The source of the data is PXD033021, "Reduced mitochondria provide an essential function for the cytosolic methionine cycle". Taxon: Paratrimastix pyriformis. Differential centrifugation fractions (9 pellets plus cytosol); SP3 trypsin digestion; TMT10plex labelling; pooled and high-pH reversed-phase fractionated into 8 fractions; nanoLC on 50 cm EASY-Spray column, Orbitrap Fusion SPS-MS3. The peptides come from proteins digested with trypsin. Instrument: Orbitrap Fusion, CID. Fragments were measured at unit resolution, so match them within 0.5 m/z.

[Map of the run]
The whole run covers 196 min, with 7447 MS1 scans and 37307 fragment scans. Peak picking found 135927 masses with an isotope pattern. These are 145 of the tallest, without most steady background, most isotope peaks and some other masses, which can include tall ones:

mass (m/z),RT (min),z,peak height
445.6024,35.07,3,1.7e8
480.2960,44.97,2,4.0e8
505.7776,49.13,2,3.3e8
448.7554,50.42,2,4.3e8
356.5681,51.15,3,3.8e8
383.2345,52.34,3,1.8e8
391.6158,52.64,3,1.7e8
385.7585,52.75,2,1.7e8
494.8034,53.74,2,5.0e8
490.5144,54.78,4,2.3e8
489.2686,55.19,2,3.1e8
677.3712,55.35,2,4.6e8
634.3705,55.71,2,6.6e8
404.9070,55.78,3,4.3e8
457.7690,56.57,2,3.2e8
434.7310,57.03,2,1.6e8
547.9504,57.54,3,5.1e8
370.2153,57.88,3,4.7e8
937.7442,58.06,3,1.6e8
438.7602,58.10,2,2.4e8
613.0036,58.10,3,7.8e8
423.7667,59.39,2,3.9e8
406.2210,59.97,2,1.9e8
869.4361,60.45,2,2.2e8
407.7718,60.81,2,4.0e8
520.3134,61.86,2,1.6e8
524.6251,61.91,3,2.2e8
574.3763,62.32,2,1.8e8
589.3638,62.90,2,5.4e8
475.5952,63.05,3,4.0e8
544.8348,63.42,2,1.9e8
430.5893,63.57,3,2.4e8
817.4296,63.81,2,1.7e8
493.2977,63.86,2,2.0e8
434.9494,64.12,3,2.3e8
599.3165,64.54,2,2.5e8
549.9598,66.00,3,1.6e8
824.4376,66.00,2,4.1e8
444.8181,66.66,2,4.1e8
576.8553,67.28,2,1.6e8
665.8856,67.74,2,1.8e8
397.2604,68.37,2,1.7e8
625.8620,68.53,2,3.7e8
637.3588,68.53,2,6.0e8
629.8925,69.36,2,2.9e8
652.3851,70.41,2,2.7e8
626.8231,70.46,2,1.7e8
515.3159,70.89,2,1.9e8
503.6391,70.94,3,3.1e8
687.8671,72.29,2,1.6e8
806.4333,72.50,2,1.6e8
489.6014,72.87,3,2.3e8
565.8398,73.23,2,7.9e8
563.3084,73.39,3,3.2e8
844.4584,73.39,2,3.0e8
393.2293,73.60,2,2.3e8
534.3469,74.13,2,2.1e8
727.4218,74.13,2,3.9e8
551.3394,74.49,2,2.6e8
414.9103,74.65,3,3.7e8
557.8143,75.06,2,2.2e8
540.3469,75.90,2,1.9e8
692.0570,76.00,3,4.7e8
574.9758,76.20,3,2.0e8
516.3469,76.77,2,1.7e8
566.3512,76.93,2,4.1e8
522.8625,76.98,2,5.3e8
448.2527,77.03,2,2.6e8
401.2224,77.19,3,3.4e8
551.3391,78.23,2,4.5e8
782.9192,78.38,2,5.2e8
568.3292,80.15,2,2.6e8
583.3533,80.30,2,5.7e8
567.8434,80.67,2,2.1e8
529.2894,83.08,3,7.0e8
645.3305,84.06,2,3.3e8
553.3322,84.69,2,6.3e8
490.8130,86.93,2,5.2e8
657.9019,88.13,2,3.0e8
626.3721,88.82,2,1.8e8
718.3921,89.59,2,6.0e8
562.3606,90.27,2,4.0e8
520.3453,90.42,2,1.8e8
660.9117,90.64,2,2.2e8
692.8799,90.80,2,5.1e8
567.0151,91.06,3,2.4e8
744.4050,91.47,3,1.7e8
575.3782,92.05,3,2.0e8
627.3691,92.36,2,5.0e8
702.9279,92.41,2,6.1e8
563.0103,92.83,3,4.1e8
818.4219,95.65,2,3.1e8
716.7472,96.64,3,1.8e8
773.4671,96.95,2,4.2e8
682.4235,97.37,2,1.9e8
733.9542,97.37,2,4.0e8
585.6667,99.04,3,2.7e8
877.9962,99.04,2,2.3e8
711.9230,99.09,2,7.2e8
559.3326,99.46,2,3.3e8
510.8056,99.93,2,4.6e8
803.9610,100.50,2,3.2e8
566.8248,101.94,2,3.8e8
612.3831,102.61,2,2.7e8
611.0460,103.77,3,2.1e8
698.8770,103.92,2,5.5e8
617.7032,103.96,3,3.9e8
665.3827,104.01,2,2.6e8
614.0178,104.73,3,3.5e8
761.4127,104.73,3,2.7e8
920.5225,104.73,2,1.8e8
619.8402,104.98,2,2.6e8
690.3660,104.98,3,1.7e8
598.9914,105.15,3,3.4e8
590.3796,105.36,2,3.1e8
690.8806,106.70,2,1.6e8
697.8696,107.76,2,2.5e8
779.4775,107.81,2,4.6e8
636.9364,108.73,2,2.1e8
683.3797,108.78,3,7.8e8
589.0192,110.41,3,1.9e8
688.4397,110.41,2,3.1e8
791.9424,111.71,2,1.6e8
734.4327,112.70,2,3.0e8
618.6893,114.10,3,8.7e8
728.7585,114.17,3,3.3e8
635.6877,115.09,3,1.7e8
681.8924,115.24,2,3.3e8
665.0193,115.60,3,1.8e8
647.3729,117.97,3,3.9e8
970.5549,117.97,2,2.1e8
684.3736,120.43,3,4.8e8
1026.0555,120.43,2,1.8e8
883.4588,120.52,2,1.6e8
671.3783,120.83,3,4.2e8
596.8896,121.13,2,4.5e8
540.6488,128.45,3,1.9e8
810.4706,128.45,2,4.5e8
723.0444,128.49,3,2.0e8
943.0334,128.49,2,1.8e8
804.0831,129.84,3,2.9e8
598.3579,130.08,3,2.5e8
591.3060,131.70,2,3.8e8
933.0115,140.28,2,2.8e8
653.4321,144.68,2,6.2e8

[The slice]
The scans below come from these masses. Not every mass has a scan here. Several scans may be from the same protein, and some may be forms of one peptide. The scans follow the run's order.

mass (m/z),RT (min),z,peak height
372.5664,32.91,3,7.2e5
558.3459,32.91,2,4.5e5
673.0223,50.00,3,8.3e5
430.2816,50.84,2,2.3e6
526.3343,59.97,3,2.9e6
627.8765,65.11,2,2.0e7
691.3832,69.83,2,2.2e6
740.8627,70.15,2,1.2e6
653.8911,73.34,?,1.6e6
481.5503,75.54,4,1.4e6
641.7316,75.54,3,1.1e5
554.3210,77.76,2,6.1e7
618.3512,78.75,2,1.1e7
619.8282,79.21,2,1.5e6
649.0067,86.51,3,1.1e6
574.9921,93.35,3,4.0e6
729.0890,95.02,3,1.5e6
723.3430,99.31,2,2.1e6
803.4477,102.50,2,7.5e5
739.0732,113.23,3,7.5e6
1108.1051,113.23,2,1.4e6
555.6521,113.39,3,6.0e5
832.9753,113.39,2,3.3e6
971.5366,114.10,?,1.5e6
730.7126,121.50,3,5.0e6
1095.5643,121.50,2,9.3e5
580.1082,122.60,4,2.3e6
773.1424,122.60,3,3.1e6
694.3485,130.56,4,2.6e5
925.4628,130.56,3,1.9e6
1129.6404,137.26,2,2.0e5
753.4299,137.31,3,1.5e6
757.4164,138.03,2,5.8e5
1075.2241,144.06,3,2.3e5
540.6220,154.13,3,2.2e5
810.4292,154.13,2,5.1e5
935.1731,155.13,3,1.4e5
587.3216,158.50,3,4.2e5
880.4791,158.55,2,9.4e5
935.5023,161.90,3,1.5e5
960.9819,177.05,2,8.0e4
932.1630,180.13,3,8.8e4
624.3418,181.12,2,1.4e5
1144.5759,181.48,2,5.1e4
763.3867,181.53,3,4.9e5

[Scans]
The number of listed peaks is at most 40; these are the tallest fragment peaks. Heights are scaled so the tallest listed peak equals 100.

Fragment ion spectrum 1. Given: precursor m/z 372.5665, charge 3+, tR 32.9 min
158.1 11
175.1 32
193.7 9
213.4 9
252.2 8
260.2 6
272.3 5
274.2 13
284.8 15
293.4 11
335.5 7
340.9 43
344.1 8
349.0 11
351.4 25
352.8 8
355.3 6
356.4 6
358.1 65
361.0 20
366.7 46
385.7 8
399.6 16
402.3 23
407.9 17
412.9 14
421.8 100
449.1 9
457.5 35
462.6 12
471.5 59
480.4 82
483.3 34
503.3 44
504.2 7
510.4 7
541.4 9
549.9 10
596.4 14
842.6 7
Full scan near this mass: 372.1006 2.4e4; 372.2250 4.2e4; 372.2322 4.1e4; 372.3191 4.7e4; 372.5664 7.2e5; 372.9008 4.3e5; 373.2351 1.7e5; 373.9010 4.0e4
Peak identities: y1-NH3 at 158.1; y1 at 175.1; b1++ at 193.7; y4++ at 252.2; y2 at 274.2; b5++ or a1 at 358.1; p-H2O+++ at 366.7; y3 at 402.3; b6-H2O++ at 412.9; b6++ at 421.8; b7-H2O++ at 462.6; b7++ at 471.5; b3-NH3 at 483.3; y4 at 503.3; y4 isotope at 504.2; b6 at 842.6
Peptide: (tmt)-RGGITQVR (confidence 99%)

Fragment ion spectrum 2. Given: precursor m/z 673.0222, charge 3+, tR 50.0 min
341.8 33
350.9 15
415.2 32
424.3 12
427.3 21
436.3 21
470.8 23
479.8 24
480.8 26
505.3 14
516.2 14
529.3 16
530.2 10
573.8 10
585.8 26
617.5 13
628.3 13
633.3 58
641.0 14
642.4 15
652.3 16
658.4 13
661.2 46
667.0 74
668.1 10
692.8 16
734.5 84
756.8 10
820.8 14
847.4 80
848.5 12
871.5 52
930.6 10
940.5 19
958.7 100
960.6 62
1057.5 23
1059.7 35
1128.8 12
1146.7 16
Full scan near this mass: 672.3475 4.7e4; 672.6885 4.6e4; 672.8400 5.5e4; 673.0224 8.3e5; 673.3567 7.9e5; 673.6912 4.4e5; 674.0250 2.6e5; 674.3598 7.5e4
Peak identities: b6++ at 424.3; y7++ at 436.3; y8-H2O++ at 470.8; y8++ at 479.8; y4 at 505.3; b3 at 516.2; y9++ at 529.3; b9++ at 573.8; y10++ at 585.8; b4 at 617.5; y5 at 633.3; b10++ at 642.4; p-H2O+++ at 667.0; y6 at 734.5; b6 at 847.4; b6 isotope at 848.5; y7 at 871.5; y8-H2O at 940.5; y8 at 958.7; b7 at 960.6; y9 at 1057.5; b8 at 1059.7; b9 at 1146.7
Peptide: (tmt)-SAQTTELVSHTQQTTR (confidence 99%)

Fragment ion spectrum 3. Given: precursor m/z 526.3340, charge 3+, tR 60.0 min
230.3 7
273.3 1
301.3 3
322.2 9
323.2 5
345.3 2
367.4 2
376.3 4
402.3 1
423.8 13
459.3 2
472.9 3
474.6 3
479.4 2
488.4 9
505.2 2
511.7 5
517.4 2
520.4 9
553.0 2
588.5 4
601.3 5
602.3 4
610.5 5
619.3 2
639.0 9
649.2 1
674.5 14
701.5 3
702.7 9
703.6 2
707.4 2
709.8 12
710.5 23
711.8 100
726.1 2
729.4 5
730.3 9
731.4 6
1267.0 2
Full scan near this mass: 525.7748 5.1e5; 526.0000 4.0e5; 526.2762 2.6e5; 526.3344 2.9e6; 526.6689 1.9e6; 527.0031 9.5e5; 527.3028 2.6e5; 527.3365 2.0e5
Peak identities: a1 at 273.3; b1 at 301.3; y1 at 376.3; b2 at 402.3; y3++ at 423.8; y4++ at 488.4; p-H2O+++ at 520.4; y5++ at 553.0; y6++ at 588.5; b7++ at 601.3; y7++ at 639.0; b5 at 731.4
Peptide: (tmt)-ATAEELK(tmt)K(tmt) (confidence 99%)

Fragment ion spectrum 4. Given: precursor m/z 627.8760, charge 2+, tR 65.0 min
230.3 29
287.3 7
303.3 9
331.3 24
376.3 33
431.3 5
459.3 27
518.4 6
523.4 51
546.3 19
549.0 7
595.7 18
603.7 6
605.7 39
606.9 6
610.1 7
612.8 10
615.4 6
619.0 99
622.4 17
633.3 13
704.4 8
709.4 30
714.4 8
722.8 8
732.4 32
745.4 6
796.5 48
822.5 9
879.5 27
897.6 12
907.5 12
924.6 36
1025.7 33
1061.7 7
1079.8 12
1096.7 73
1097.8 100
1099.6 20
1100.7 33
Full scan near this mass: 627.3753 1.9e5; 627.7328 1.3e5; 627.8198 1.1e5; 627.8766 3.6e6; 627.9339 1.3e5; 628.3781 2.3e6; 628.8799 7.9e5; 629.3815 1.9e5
Peak identities: a1 at 303.3; b1 at 331.3; y1 at 376.3; a2 at 431.3; b2 at 459.3; a3 at 518.4; y2 at 523.4; b3 at 546.3; b4-H2O at 615.4; p-H2O++ at 619.0; y3 at 622.4; b4 at 633.3; a5 at 704.4; y4 at 709.4; b5-H2O at 714.4; b5 at 732.4; y5 at 796.5; b6 at 879.5; y6-NH3 at 907.5; y6 at 924.6
Peptide: (tmt)-TQSSVFK(tmt) (confidence 99%)

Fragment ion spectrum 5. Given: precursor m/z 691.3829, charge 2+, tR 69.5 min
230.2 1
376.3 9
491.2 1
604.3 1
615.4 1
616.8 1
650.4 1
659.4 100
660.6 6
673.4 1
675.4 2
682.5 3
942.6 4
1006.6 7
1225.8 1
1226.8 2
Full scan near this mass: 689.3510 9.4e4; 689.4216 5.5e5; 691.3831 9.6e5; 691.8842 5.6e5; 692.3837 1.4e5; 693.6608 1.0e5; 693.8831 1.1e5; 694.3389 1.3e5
Peak identities: y1 at 376.3; y2 at 491.2; p-H2O++ at 682.5; b7 at 1006.6
Peptide: (tmt)-AMQM(ox)AIDK(tmt) (confidence 50%); or (tmt)-AM(ox)QMAIDK(tmt) (confidence 35%)
The peaks do not settle the modification site.

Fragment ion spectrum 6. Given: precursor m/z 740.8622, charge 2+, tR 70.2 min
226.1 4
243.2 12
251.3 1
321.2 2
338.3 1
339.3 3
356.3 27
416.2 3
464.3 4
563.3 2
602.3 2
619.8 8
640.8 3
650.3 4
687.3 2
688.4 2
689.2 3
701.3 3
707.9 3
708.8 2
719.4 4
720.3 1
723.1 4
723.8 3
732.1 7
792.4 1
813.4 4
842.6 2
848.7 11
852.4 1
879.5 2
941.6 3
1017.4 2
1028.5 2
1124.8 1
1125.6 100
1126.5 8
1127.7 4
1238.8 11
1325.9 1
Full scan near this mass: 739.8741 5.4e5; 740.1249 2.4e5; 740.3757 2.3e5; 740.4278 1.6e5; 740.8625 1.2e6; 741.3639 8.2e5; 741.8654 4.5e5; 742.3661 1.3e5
Peak identities: b2-NH3 at 226.1; b2 at 243.2; b3-NH3 at 339.3; b3 at 356.3; y4 at 464.3; y9++ at 563.3; y10++ at 619.8; p-H2O++ at 732.1; y7 at 941.6; b8 at 1017.4; y9 at 1125.6; y9 isotope at 1126.5; y10 at 1238.8
Peptide: NQIPSQYWSTTR (confidence 99%)

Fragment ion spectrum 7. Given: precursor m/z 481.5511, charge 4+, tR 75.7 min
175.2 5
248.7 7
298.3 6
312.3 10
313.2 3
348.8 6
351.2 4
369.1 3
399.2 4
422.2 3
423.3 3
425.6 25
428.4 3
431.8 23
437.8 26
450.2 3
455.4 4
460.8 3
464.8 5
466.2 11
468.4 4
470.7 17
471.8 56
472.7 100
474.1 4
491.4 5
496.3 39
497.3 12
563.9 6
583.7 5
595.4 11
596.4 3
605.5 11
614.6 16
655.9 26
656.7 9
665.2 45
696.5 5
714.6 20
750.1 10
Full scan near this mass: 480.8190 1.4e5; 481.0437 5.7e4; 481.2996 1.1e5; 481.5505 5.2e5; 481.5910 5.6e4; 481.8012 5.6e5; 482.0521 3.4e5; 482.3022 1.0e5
Peak identities: y1 at 175.2; y4++ at 248.7; y5++ at 298.3; y2 at 312.3; y6++ at 348.8; b4++ at 471.8; y9++ at 491.4; y4 at 496.3; y4 isotope at 497.3; b6++ at 563.9; y5 at 595.4; y5 isotope at 596.4; b7-H2O++ at 605.5; b7++ at 614.6; b8-H2O++ at 655.9; b8++ at 665.2; y6 at 696.5; b9++ at 714.6; b10++ at 750.1
Peptide: (tmt)-ELLK(tmt)PSTTVALHR (confidence 99%)

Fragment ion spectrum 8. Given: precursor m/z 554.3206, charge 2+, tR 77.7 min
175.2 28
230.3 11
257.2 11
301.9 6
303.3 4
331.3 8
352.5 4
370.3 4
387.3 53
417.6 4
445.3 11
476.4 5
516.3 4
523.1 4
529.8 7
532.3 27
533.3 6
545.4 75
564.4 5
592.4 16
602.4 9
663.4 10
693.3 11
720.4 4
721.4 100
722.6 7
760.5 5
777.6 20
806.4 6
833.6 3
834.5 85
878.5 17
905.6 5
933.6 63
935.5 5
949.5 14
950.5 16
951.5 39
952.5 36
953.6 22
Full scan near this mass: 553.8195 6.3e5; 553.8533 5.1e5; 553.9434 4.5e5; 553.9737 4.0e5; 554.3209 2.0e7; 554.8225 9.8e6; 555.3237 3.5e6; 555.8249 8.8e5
Peak identities: y1 at 175.2; y2-NH3 at 257.2; a1 at 303.3; b1 at 331.3; y3-NH3 at 370.3; y3 at 387.3; b2 at 445.3; y4 at 516.3; p-H2O++ at 545.4; a3 at 564.4; b3 at 592.4; y5 at 663.4; b4 at 721.4; y6-NH3 at 760.5; y6 at 777.6; b5 at 834.5; a6 at 905.6; b6 at 933.6
Peptide: (tmt)-TNFEIVR (confidence 99%)

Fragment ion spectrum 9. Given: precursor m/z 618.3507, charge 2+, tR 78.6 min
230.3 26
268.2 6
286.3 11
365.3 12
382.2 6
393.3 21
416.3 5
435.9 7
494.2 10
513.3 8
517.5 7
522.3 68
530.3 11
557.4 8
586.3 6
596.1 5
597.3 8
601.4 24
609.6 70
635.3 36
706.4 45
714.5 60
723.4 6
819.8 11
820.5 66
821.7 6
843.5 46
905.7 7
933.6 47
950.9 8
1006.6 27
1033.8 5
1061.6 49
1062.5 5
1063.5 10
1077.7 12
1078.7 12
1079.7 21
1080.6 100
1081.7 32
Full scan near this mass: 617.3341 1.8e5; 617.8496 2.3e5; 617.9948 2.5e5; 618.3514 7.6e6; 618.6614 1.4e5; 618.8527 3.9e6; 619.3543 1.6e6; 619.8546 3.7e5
Peak identities: y2-NH3 at 286.3; a1 at 365.3; b1 at 393.3; y3 at 416.3; a2 at 494.2; y4-NH3 at 513.3; b2 at 522.3; y4 at 530.3; y5 at 601.4; p-H2O++ at 609.6; b3 at 635.3; b4 at 706.4; y6 at 714.5; b5 at 820.5; y7 at 843.5; a6 at 905.7; b6 at 933.6; a7 at 1033.8; b7 at 1061.6; b7 isotope at 1062.5
Peptide: (tmt)-YELANLQR (confidence 99%)

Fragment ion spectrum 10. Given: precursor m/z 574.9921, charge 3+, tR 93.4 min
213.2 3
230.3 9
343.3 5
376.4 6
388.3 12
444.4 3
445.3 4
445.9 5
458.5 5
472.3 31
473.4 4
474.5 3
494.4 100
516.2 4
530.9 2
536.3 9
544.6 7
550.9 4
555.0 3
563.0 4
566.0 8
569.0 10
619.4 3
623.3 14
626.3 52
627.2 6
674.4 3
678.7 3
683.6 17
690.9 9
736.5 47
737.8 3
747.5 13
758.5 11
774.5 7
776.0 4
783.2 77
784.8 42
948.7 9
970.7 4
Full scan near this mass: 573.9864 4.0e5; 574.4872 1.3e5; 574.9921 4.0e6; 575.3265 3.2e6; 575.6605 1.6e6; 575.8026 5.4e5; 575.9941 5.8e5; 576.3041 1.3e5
Peak identities: b1 at 343.3; y1 at 376.4; b4++ at 388.3; a2 at 444.4; b2 at 472.3; b2 isotope at 473.4; b6++ at 494.4; y2 at 536.3; b7++ at 550.9; p-H2O+++ at 569.0; b3 at 619.4; y3 at 623.3; y8++ at 626.3; b9++ at 674.4; y9++ at 690.9; y4 at 736.5; a4 at 747.5; b4-NH3 at 758.5; y6 at 948.7
Peptide: (tmt)-LEFRPDLSC(cam)K(tmt) (confidence 99%)

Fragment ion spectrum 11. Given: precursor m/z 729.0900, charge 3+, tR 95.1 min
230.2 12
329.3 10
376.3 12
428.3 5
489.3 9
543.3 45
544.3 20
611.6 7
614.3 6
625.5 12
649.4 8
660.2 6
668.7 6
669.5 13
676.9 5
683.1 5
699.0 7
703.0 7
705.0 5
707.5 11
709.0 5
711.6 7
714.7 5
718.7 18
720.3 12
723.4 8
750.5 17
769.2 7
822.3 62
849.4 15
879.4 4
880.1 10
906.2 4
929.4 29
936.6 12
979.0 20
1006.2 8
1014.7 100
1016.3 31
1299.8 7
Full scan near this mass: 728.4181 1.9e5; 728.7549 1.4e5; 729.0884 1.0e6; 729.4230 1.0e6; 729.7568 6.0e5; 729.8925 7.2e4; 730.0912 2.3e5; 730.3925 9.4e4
Peak identities: b1 at 329.3; y1 at 376.3; b2 at 428.3; y2 at 489.3; b3 at 543.3; b3 isotope at 544.3; b7++ at 625.5; y3 at 649.4; b9++ at 718.7; y8-H2O++ or y8-NH3++ at 720.3; p-H2O+++ at 723.4; y4 at 750.5; b10++ at 769.2; y10++ at 822.3; y5 or b11++ at 849.4; y11++ at 879.4; y12++ at 929.4; y6 at 936.6
Peptide: (tmt)-VVDADK(tmt)YSVTC(cam)IK(tmt) (confidence 99%)

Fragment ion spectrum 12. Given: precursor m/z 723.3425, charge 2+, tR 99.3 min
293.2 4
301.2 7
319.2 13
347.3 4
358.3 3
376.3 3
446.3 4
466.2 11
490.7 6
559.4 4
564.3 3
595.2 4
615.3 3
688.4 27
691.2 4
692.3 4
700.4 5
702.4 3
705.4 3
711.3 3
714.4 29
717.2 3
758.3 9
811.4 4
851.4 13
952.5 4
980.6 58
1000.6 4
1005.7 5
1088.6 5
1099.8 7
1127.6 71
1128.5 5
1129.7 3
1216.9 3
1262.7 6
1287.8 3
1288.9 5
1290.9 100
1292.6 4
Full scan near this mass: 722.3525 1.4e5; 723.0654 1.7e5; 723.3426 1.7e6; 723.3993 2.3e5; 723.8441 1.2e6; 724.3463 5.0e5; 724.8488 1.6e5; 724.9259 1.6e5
Peak identities: y2-H2O at 301.2; y2 at 319.2; b2 at 446.3; y3 at 466.2; b3 at 559.4; y4 at 595.2; b4 at 688.4; p-H2O++ at 714.4; y5 at 758.3; b5 at 851.4; a6 at 952.5; b6 at 980.6; y7 at 1000.6; b7 at 1127.6; b7 isotope at 1128.5; a8 at 1262.7
Peptide: (tmt)-SELEYEFYH (confidence 99%)

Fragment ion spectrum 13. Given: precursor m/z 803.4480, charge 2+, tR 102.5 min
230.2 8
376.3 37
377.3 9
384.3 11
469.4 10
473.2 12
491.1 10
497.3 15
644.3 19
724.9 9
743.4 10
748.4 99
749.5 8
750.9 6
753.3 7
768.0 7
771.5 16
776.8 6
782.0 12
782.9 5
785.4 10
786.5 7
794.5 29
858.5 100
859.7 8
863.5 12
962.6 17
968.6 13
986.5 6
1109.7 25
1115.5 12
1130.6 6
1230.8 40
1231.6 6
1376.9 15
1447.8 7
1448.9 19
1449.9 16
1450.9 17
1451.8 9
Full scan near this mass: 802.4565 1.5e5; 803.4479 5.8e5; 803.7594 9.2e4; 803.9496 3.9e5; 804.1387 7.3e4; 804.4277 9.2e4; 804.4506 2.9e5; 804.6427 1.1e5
Peak identities: y1 at 376.3; y1 isotope at 377.3; b2 at 384.3; a3 at 469.4; y2 at 491.1; b3 at 497.3; b4 at 644.3; b5 at 743.4; y5 at 748.4; y5 isotope at 749.5; p-H2O++ at 794.5; b6 at 858.5; b6 isotope at 859.7; y6 at 863.5; y7 at 962.6; b8-H2O at 968.6; b8 at 986.5; y8 at 1109.7; b9 at 1115.5; b10 at 1230.8; b10 isotope at 1231.6
Peptide: (tmt)-PGLFVDGAEDK(tmt) (confidence 99%)

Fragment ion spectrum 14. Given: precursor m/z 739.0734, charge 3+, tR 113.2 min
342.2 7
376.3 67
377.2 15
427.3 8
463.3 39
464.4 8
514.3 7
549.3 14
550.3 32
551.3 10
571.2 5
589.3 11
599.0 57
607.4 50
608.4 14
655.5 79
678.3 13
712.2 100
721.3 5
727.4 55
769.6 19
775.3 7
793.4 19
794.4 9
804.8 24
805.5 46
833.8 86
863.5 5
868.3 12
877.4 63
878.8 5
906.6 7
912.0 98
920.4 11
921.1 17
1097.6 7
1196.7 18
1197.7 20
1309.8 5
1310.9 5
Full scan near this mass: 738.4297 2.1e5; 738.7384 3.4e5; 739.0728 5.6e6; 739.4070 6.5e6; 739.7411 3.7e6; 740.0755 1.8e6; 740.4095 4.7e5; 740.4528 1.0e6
Peak identities: y1 at 376.3; y1 isotope at 377.2; y2 at 463.3; y2 isotope at 464.4; b7++ at 549.3; y3 at 550.3; y3 isotope at 551.3; y4-H2O at 589.3; b8++ at 599.0; y4 at 607.4; y4 isotope at 608.4; b9++ at 655.5; y5 at 678.3; b10++ at 712.2; a4 at 721.3; b11++ at 769.6; y6-H2O at 775.3; y6 at 793.4; y6 isotope at 794.4; b12++ at 804.8; b13++ at 833.8; b14-H2O++ at 868.3; b5 or b14++ at 877.4; y7 at 906.6; b15++ at 920.4; b7 at 1097.6; b8 at 1196.7; b9 at 1309.8; b9 isotope at 1310.9
Peptide: (tmt)-VQEYQYGVLIDAGSSK(tmt) (confidence 99%)

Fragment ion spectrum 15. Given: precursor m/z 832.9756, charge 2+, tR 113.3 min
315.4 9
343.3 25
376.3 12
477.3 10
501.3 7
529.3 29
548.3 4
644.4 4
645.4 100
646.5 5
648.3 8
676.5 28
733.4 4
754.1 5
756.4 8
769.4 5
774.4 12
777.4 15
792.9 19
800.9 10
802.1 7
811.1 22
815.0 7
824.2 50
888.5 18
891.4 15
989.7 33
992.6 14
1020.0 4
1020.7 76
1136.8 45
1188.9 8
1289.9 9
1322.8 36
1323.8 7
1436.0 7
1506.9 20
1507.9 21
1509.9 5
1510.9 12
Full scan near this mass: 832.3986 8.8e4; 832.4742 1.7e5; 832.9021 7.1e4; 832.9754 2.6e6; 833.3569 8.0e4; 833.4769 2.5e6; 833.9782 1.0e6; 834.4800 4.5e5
Peak identities: a1 at 315.4; b1 at 343.3; y1 at 376.3; y2 at 477.3; a2 at 501.3; b2 at 529.3; y3 at 548.3; y4 at 645.4; y4 isotope at 646.5; a3 at 648.3; b3 at 676.5; y5-H2O at 756.4; y5 at 774.4; b4 at 777.4; p-H2O++ at 824.2; y6 at 888.5; b5 at 891.4; y7 at 989.7; a6 at 992.6; b6 at 1020.7; y8 at 1136.8; b8 at 1188.9; b9 at 1289.9; y9 at 1322.8; y9 isotope at 1323.8
Peptide: (tmt)-LWFTNEPATK(tmt) (confidence 99%)

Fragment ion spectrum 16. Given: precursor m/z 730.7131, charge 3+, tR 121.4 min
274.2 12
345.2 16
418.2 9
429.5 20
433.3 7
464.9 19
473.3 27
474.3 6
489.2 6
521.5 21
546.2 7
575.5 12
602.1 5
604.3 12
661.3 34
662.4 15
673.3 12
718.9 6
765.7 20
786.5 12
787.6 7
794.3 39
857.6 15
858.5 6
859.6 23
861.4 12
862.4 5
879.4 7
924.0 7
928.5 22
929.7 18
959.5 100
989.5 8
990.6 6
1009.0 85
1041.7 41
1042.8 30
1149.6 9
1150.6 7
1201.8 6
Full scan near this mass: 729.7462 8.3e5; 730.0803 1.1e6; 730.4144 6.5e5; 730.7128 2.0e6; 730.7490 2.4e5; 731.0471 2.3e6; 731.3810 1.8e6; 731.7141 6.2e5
Peak identities: y2 at 274.2; y3 at 345.2; b7++ at 429.5; b8++ at 464.9; y4 at 473.3; y4 isotope at 474.3; b9++ at 521.5; y10++ at 575.5; y5 at 604.3; y6 at 661.3; y6 isotope at 662.4; b5 at 673.3; b13++ at 765.7; b6 at 786.5; b6 isotope at 787.6; b14++ at 794.3; b7 at 857.6; b7 isotope at 858.5; b15++ at 859.6; y8 at 861.4; y8 isotope at 862.4; b8 at 928.5; b17++ at 959.5; y9 at 989.5; y9 isotope at 990.6; b18++ at 1009.0; b9 at 1041.7; b9 isotope at 1042.8; y10 at 1149.6; y10 isotope at 1150.6; b10 at 1201.8
Peptide: (tmt)-ISGADIAAIC(cam)QEAGMQAVR (confidence 99%)

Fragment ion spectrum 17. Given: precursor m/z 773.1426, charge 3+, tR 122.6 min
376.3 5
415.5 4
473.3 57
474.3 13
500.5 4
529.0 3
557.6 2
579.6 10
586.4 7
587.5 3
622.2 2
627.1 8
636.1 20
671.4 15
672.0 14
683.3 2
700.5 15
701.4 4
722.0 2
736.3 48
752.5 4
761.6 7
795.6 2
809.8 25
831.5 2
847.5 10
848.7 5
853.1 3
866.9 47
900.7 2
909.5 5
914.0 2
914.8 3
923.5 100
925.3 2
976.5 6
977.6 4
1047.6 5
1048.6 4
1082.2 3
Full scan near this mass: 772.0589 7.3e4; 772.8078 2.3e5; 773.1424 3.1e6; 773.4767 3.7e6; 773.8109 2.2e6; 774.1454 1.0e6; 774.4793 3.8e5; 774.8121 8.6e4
Peak identities: y1 at 376.3; y2 at 473.3; y2 isotope at 474.3; b5++ at 500.5; b6++ at 529.0; b7++ at 579.6; y3 at 586.4; b8++ at 636.1; b9++ at 671.4; y4 at 700.5; y4 isotope at 701.4; b10++ at 736.3; y13++ or b11++ at 809.8; y5 at 847.5; y5 isotope at 848.7; b12++ at 866.9; b4 at 900.7; b13-H2O++ at 914.0; b13++ at 923.5; y6 at 976.5; y6 isotope at 977.6; y7 at 1047.6; y7 isotope at 1048.6
Peptide: (tmt)-K(tmt)LEAVGTLAEFNLPK(tmt) (confidence 99%)

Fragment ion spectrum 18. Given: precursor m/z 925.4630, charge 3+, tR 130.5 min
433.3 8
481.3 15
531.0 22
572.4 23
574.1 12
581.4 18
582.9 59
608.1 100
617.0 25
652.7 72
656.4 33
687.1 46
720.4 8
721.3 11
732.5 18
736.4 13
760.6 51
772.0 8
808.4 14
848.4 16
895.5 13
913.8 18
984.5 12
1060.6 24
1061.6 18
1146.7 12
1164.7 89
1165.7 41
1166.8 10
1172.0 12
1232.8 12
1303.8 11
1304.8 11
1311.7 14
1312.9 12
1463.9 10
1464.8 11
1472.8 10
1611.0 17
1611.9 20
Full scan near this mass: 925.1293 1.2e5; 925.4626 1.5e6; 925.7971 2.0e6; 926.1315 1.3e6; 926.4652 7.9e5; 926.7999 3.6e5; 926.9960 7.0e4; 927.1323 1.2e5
Peak identities: y2 at 433.3; b6++ at 481.3; b7++ at 531.0; b8++ at 581.4; y10++ at 582.9; b9++ at 617.0; b10++ at 652.7; y11++ at 656.4; b4 at 720.4; y5 at 721.3; b11++ at 732.5; y12++ at 736.4; y13++ at 772.0; y6 at 808.4; b5 at 848.4; y7 at 895.5; b16++ at 984.5; b7 at 1060.6; b7 isotope at 1061.6; y10-H2O at 1146.7; y10 at 1164.7; y10 isotope at 1165.7; b20++ at 1172.0; b9 at 1232.8; b10 at 1303.8; y11 at 1311.7; y11 isotope at 1312.9; b11 at 1463.9; b11 isotope at 1464.8; b12 at 1611.0; b12 isotope at 1611.9
Peptide: (tmt)-FEDVQLVTAAC(cam)FPGDSSSNSGK(tmt) (confidence 99%)

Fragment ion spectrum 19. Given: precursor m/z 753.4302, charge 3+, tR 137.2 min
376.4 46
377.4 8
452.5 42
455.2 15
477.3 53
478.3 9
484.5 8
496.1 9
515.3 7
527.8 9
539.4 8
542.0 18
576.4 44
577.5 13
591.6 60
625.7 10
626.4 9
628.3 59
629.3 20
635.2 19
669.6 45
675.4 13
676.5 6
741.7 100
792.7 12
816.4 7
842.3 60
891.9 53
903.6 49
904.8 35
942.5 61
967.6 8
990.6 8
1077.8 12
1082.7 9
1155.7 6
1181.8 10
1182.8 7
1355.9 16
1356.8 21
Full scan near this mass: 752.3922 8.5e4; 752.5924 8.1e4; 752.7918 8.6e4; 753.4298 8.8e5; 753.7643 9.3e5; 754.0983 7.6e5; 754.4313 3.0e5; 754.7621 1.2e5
Peak identities: y1 at 376.4; y1 isotope at 377.4; y6++ at 452.5; y2 at 477.3; y2 isotope at 478.3; b7++ at 484.5; y7++ at 496.1; b3 at 515.3; y8++ at 539.4; b8++ at 542.0; y3 at 576.4; y3 isotope at 577.5; b9++ at 591.6; b4 at 628.3; b4 isotope at 629.3; b10++ at 635.2; b11-H2O++ at 669.6; y4 at 675.4; y4 isotope at 676.5; b13++ at 792.7; y13++ at 816.4; b14++ at 842.3; b15++ at 891.9; y6 at 903.6; b16++ at 942.5; b7 at 967.6; y7 at 990.6; y8 at 1077.8; b8 at 1082.7; b9 at 1181.8; b9 isotope at 1182.8; b11 at 1355.9
Peptide: (tmt)-DAVIPEIDVSSPMVVTK(tmt) (confidence 99%)

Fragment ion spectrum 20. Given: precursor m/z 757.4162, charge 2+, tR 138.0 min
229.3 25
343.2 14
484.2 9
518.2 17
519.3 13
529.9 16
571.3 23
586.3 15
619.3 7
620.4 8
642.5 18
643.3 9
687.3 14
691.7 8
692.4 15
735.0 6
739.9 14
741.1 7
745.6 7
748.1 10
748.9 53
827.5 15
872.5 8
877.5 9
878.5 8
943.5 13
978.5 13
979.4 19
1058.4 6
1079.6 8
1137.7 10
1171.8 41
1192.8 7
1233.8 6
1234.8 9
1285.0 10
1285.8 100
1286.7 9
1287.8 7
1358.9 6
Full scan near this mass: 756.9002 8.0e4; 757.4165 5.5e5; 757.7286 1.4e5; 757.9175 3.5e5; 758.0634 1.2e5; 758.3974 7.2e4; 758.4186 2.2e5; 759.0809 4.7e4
Peak identities: y2 at 229.3; y3 at 343.2; b3 at 571.3; b4 at 642.5; b4 isotope at 643.3; y6 at 687.3; b6 at 827.5; y8 at 872.5; y9 at 943.5; b8 at 1058.4; b9 at 1171.8; b10 at 1285.8; b10 isotope at 1286.7
Peptide: (tmt)-DLIAGQC(cam)ALNPL (confidence 99%)

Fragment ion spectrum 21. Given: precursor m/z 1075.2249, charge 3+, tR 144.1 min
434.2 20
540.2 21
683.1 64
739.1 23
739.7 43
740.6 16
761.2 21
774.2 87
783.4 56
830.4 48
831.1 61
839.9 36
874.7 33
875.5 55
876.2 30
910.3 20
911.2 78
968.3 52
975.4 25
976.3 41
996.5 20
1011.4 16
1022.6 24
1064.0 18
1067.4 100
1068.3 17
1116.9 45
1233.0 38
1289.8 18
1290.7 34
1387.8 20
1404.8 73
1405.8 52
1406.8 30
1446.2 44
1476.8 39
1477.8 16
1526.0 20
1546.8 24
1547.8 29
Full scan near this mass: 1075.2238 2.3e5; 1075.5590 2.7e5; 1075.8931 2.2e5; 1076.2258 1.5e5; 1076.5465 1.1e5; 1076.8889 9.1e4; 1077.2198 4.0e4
Peak identities: y3 at 434.2; b11++ at 683.1; b12++ at 739.7; y15++ at 774.2; b14++ at 839.9; y7 at 874.7; b15++ at 875.5; b17++ at 968.3; y8 at 975.4; b18++ at 996.5; y12 at 1289.8; y13 at 1404.8; y13 isotope at 1405.8; y15 at 1546.8; b13-NH3 at 1547.8
Peptide: (tmt)-IDGHLNEALGDLSLAAN(deam)GGSLTLNNVVC(cam)R (confidence 30%); or (tmt)-IDGHLN(deam)EALGDLSLAANGGSLTLNNVVC(cam)R (confidence 15%); or anything else (confidence 55%)
The peaks do not settle the modification site.

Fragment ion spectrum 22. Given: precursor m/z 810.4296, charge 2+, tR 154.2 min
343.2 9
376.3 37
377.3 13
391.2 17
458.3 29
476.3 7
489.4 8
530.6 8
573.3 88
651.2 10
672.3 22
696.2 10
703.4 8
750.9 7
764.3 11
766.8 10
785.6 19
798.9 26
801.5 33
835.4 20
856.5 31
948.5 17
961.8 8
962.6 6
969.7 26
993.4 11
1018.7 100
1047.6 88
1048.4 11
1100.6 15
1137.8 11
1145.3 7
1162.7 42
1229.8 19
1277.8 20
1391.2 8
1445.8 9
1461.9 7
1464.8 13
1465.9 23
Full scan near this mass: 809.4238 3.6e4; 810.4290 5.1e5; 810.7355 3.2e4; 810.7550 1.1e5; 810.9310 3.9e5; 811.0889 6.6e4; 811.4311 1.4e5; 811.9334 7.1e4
Peak identities: b1 at 343.2; y3 at 391.2; b2 at 458.3; b3 at 573.3; y5 at 651.2; b4 at 672.3; y6 at 764.3; b5 at 785.6; p-H2O++ at 801.5; y7 at 835.4; b6 at 856.5; y8 at 948.5; b7 at 969.7; y9 at 1047.6; b8 at 1100.6; y10 at 1162.7; b9 at 1229.8; y11 at 1277.8; b11 at 1445.8
Peptide: (tmt)-LDDVLALMESER (confidence 99%)

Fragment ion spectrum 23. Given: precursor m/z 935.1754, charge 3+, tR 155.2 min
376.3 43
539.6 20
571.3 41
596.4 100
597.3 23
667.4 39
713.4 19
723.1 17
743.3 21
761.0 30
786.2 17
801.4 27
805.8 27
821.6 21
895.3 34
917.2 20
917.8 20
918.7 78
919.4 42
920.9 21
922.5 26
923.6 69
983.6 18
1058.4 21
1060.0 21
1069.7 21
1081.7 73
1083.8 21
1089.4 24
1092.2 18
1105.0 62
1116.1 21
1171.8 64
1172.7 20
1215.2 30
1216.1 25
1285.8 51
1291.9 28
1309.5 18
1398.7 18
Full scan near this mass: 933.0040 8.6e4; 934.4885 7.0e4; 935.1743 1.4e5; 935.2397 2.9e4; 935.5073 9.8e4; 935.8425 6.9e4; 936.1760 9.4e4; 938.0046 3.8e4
Against scan 20, this peptide measures about 1289.69 Da heavier. Recurring here: that scan's b3, b8, b9 and b10.
Peak identities: y1 at 376.3; b3 at 571.3; y3 at 596.4; y3 isotope at 597.3; y4 at 667.4; b14++ at 805.8; y6 at 895.3; b8 at 1058.4; b19-H2O++ at 1060.0; y8 or y19++ at 1081.7; b20++ at 1105.0; b9 at 1171.8; b9 isotope at 1172.7; b10 at 1285.8
Peptide: (tmt)-DLIAGQC(cam)ALNPLGGLGEDLAGYK(tmt) (confidence 90%)

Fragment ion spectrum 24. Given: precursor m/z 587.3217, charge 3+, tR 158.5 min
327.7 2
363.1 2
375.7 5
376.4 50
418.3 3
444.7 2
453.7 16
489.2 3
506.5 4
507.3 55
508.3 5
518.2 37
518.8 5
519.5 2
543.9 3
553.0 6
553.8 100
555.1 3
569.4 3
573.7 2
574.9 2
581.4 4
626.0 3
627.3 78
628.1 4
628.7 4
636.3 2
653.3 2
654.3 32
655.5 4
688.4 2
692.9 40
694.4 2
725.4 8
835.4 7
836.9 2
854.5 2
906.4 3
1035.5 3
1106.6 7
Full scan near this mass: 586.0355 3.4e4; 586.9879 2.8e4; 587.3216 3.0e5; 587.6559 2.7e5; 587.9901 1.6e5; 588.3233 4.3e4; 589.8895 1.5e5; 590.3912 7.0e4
Peak identities: y1 at 376.4; b5++ at 418.3; b6++ at 453.7; y2-H2O at 489.2; y2 at 507.3; y2 isotope at 508.3; b7++ at 518.2; b8++ at 553.8; b9++ at 627.3; y3 at 654.3; y3 isotope at 655.5; b4 at 688.4; b10++ at 692.9; y4 at 725.4; b5 at 835.4; y5 at 854.5; b6 at 906.4; b7 at 1035.5; b8 at 1106.6
Peptide: (tmt)-VPFDFAEAFMK(tmt) (confidence 99%)

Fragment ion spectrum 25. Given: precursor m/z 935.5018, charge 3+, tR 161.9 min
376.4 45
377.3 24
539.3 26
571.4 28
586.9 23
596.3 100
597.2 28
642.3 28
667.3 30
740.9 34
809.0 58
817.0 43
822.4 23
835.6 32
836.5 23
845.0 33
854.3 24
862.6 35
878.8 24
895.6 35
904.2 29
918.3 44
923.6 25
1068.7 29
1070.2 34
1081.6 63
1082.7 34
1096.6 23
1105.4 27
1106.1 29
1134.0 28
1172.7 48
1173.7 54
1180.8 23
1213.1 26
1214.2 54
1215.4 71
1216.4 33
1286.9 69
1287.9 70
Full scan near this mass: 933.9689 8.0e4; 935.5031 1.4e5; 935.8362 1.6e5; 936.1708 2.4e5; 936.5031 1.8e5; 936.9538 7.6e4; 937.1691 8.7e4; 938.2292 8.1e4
Relative to scan 23, this peptide measures about 0.98 Da heavier. Shared peaks include that scan's b3, b20++, y1, y3, y4 and y6.
Peak identities: y1 at 376.4; y2 at 539.3; b3 at 571.4; b9++ at 586.9; y3 at 596.3; y3 isotope at 597.2; b4 at 642.3; y4 at 667.3; y14++ at 817.0; b15++ at 862.6; y6 at 895.6; y8 at 1081.6; y8 isotope at 1082.7; b20++ at 1105.4; b21++ at 1134.0; b9 at 1172.7; b22++ at 1215.4
Peptide: (tmt)-DLIAGQ(deam)C(cam)ALNPLGGLGEDLAGYK(tmt) (confidence 85%); or (tmt)-DLIAGQC(cam)ALN(deam)PLGGLGEDLAGYK(tmt) (confidence 5%)
The peaks do not settle the modification site.

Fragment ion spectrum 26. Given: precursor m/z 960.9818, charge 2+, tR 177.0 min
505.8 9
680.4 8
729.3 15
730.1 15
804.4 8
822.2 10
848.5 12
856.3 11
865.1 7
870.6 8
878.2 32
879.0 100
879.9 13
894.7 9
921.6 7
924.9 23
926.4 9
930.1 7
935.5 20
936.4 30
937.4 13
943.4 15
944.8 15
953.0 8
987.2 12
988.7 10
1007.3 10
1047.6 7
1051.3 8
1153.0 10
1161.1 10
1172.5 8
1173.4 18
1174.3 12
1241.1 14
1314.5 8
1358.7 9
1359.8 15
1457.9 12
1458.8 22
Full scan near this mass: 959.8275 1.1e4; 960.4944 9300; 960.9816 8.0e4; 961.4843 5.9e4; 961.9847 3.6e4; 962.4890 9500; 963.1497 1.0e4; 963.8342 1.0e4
Peak identities: -
Peptide: no reliable match

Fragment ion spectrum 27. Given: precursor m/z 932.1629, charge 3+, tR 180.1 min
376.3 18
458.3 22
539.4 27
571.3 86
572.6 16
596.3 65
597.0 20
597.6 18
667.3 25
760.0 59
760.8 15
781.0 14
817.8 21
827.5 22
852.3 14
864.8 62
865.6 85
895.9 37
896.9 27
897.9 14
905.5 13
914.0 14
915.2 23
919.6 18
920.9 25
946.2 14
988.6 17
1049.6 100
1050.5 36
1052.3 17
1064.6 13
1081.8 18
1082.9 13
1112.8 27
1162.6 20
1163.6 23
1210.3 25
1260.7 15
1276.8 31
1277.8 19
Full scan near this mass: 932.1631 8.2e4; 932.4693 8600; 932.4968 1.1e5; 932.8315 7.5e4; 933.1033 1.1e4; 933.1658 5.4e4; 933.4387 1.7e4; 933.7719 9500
Relative to scan 23, the neutral mass is about 9.04 Da lighter. Shared peaks include scan 23's b3, y1, y3 and y4. Moved by the same mass: scan 23's b8 to 1049.6, b9 to 1162.6, b10 to 1276.8.
Peak identities: y1 at 376.3; b2 at 458.3; y2 at 539.4; b3 at 571.3; y3 at 596.3; y4 at 667.3; y13++ at 760.0; b6 at 827.5; b8 at 1049.6; b8 isotope at 1050.5; b19++ or y8-NH3 at 1064.6; y20++ at 1112.8; b9 at 1162.6; b22++ at 1210.3; b10 at 1276.8; b10 isotope at 1277.8
Peptide: (tmt)-DLIAGQC(triox)ALNPLGGLGEDLAGYK(tmt) (confidence 85%); or anything else (confidence 15%)

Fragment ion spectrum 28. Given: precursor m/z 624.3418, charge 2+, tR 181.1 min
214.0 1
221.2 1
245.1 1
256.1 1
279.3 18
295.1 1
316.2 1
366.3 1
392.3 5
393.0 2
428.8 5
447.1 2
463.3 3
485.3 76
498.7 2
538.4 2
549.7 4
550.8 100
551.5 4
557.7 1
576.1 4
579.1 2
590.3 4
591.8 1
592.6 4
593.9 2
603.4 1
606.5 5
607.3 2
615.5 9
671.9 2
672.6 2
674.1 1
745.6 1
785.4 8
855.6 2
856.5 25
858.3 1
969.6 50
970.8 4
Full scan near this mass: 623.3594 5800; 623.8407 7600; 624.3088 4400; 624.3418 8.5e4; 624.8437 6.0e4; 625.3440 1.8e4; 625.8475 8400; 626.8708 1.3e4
Relative to scan 22, this peptide measures about 372.18 Da lighter. The peaks in common include scan 22's b5, b6 and b7. Moved by the same mass: that scan's y5 to 279.3 (y2 here), y6 to 392.3 (y3 here), y7 to 463.3 (y4 here).
Peak identities: y2 at 279.3; y3 at 392.3; y4 at 463.3; p-H2O++ at 615.5; b5 at 785.4; b6 at 856.5; b7 at 969.6
Peptide: (tmt)-LDDVLALME (confidence 99%)

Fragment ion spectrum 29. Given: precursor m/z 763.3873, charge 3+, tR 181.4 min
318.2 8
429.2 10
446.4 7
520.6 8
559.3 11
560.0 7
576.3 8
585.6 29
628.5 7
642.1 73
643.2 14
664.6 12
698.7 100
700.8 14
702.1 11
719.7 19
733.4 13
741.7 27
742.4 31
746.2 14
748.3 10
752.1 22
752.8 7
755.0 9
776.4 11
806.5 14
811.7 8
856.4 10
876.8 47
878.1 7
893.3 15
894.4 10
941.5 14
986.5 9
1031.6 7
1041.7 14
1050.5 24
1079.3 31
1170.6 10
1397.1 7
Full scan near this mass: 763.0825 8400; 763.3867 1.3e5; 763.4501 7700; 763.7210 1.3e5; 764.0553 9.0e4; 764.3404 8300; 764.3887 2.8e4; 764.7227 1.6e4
Peak identities: y3 at 318.2; y4-NH3 at 429.2; y4 at 446.4; y5 at 559.3; b9++ at 585.6; b10++ at 642.1; b11++ at 698.7; b13-H2O++ at 776.4; y7 at 806.5; y8 at 893.3; y8 isotope at 894.4; b7 at 941.5; b16++ at 986.5; b17++ at 1050.5
Peptide: (tmt)-GYGYATVVEILSSC(cam)LQQGN (confidence 90%)

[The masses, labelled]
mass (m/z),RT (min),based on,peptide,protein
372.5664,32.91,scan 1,(tmt)-RGGITQVR,40S ribosomal protein S28 (A0ABQ8UGA9)
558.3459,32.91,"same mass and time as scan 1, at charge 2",(tmt)-RGGITQVR,40S ribosomal protein S28 (A0ABQ8UGA9)
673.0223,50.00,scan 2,(tmt)-SAQTTELVSHTQQTTR,Flagellar associated protein (A0ABQ8USZ6)
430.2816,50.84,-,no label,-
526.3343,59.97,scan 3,(tmt)-ATAEELK(tmt)K(tmt),RRM domain-containing protein (A0ABQ8UXG9)
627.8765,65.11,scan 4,(tmt)-TQSSVFK(tmt),Ectonucleoside triphosphate diphosphohydrolase 3 (A0ABQ8U6D5)
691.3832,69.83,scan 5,(tmt)-AMQM(ox)AIDK(tmt) (site uncertain),Lactate dehydrogenase (A0ABQ8UGB2)
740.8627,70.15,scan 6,NQIPSQYWSTTR,Ectonucleoside triphosphate diphosphohydrolase 3 (A0ABQ8U6D5)
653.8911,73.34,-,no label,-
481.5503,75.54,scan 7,(tmt)-ELLK(tmt)PSTTVALHR,26S proteasome regulatory subunit 6B (A0ABQ8UPX1)
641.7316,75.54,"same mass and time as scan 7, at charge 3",(tmt)-ELLK(tmt)PSTTVALHR,26S proteasome regulatory subunit 6B (A0ABQ8UPX1)
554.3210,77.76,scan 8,(tmt)-TNFEIVR,Lactate dehydrogenase (A0ABQ8UGB2)
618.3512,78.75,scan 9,(tmt)-YELANLQR,26S proteasome regulatory subunit 6B (A0ABQ8UPX1)
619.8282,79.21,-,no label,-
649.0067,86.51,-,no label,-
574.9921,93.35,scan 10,(tmt)-LEFRPDLSC(cam)K(tmt),Adhesin domain-containing protein (A0ABQ8UMH5)
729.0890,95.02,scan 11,(tmt)-VVDADK(tmt)YSVTC(cam)IK(tmt),Adhesin domain-containing protein (A0ABQ8UMH5)
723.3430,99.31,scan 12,(tmt)-SELEYEFYH,26S proteasome regulatory subunit 6B (A0ABQ8UPX1)
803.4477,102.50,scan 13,(tmt)-PGLFVDGAEDK(tmt),Flagellar associated protein (A0ABQ8USZ6)
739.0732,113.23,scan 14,(tmt)-VQEYQYGVLIDAGSSK(tmt),Ectonucleoside triphosphate diphosphohydrolase 3 (A0ABQ8U6D5)
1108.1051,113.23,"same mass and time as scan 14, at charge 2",(tmt)-VQEYQYGVLIDAGSSK(tmt),Ectonucleoside triphosphate diphosphohydrolase 3 (A0ABQ8U6D5)
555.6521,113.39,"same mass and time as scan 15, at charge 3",(tmt)-LWFTNEPATK(tmt),Adhesin domain-containing protein (A0ABQ8UMH5)
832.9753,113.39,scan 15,(tmt)-LWFTNEPATK(tmt),Adhesin domain-containing protein (A0ABQ8UMH5)
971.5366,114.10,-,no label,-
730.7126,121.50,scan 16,(tmt)-ISGADIAAIC(cam)QEAGMQAVR,26S proteasome regulatory subunit 6B (A0ABQ8UPX1)
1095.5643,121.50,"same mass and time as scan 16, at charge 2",(tmt)-ISGADIAAIC(cam)QEAGMQAVR,26S proteasome regulatory subunit 6B (A0ABQ8UPX1)
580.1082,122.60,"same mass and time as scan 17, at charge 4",(tmt)-K(tmt)LEAVGTLAEFNLPK(tmt),RRM domain-containing protein (A0ABQ8UXG9)
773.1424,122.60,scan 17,(tmt)-K(tmt)LEAVGTLAEFNLPK(tmt),RRM domain-containing protein (A0ABQ8UXG9)
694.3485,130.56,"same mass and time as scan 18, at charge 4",(tmt)-FEDVQLVTAAC(cam)FPGDSSSNSGK(tmt),Adhesin domain-containing protein (A0ABQ8UMH5)
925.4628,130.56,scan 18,(tmt)-FEDVQLVTAAC(cam)FPGDSSSNSGK(tmt),Adhesin domain-containing protein (A0ABQ8UMH5)
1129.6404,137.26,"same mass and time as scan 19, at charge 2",(tmt)-DAVIPEIDVSSPMVVTK(tmt),Ectonucleoside triphosphate diphosphohydrolase 3 (A0ABQ8U6D5)
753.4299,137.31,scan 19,(tmt)-DAVIPEIDVSSPMVVTK(tmt),Ectonucleoside triphosphate diphosphohydrolase 3 (A0ABQ8U6D5)
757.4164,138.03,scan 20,(tmt)-DLIAGQC(cam)ALNPL,Lactate dehydrogenase (A0ABQ8UGB2)
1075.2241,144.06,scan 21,(tmt)-IDGHLNEALGDLSLAAN(deam)GGSLTLNNVVC(cam)R (only a guess),"Adhesin domain-containing protein (A0ABQ8UMH5), if the peptide is right"
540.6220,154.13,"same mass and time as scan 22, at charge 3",(tmt)-LDDVLALMESER,40S ribosomal protein S28 (A0ABQ8UGA9)
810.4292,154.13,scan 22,(tmt)-LDDVLALMESER,40S ribosomal protein S28 (A0ABQ8UGA9)
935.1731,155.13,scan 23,(tmt)-DLIAGQC(cam)ALNPLGGLGEDLAGYK(tmt),Lactate dehydrogenase (A0ABQ8UGB2)
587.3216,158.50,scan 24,(tmt)-VPFDFAEAFMK(tmt),Lactate dehydrogenase (A0ABQ8UGB2)
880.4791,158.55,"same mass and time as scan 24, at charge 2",(tmt)-VPFDFAEAFMK(tmt),Lactate dehydrogenase (A0ABQ8UGB2)
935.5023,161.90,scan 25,(tmt)-DLIAGQ(deam)C(cam)ALNPLGGLGEDLAGYK(tmt) (site uncertain),Lactate dehydrogenase (A0ABQ8UGB2)
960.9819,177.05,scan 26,no label,-
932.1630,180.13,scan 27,(tmt)-DLIAGQC(triox)ALNPLGGLGEDLAGYK(tmt),Lactate dehydrogenase (A0ABQ8UGB2)
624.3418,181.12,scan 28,(tmt)-LDDVLALME,40S ribosomal protein S28 (A0ABQ8UGA9)
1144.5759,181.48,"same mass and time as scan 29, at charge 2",(tmt)-GYGYATVVEILSSC(cam)LQQGN,Lactate dehydrogenase (A0ABQ8UGB2)
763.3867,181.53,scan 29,(tmt)-GYGYATVVEILSSC(cam)LQQGN,Lactate dehydrogenase (A0ABQ8UGB2)

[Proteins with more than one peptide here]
- Scans 1, 22 and 28: 3 peptides of 40S ribosomal protein S28 (PAPYR_5970, A0ABQ8UGA9). These scans cover residues 28-35 and 55-66 of its 72 residues.
- Scans 2 and 13: 2 peptides of Flagellar associated protein (PAPYR_856, A0ABQ8USZ6). These scans cover residues 137-152 and 161-171 of its 585 residues.
- Scans 3 and 17: 2 peptides of RRM domain-containing protein (PAPYR_407, A0ABQ8UXG9). These scans cover residues 93-115 of its 370 residues.
- Scans 4, 6, 14 and 19: 4 peptides of Ectonucleoside triphosphate diphosphohydrolase 3 (PAPYR_10223, A0ABQ8U6D5). These scans cover residues 17-39, 45-61 and 89-100 of its 716 residues.
- Scans 5, 8, 20, 23, 24, 25, 27 and 29: 6 peptides of Lactate dehydrogenase (PAPYR_7734, A0ABQ8UGB2). These scans cover residues 94-104, 157-163, 185-192 and 309-350 of its 1689 residues.
- Scans 7, 9, 12 and 16: 4 peptides of 26S proteasome regulatory subunit 6B (PAPYR_3139, A0ABQ8UPX1). These scans cover residues 1962-1969, 2021-2033, 2269-2287 and 2309-2317 of its 2317 residues.
- Scans 10, 11, 15 and 18: 4 peptides of Adhesin domain-containing protein (PAPYR_3723, A0ABQ8UMH5). These scans cover residues 31-40, 55-67, 252-273 and 394-403 of its 452 residues. Scan 21 may belong here too.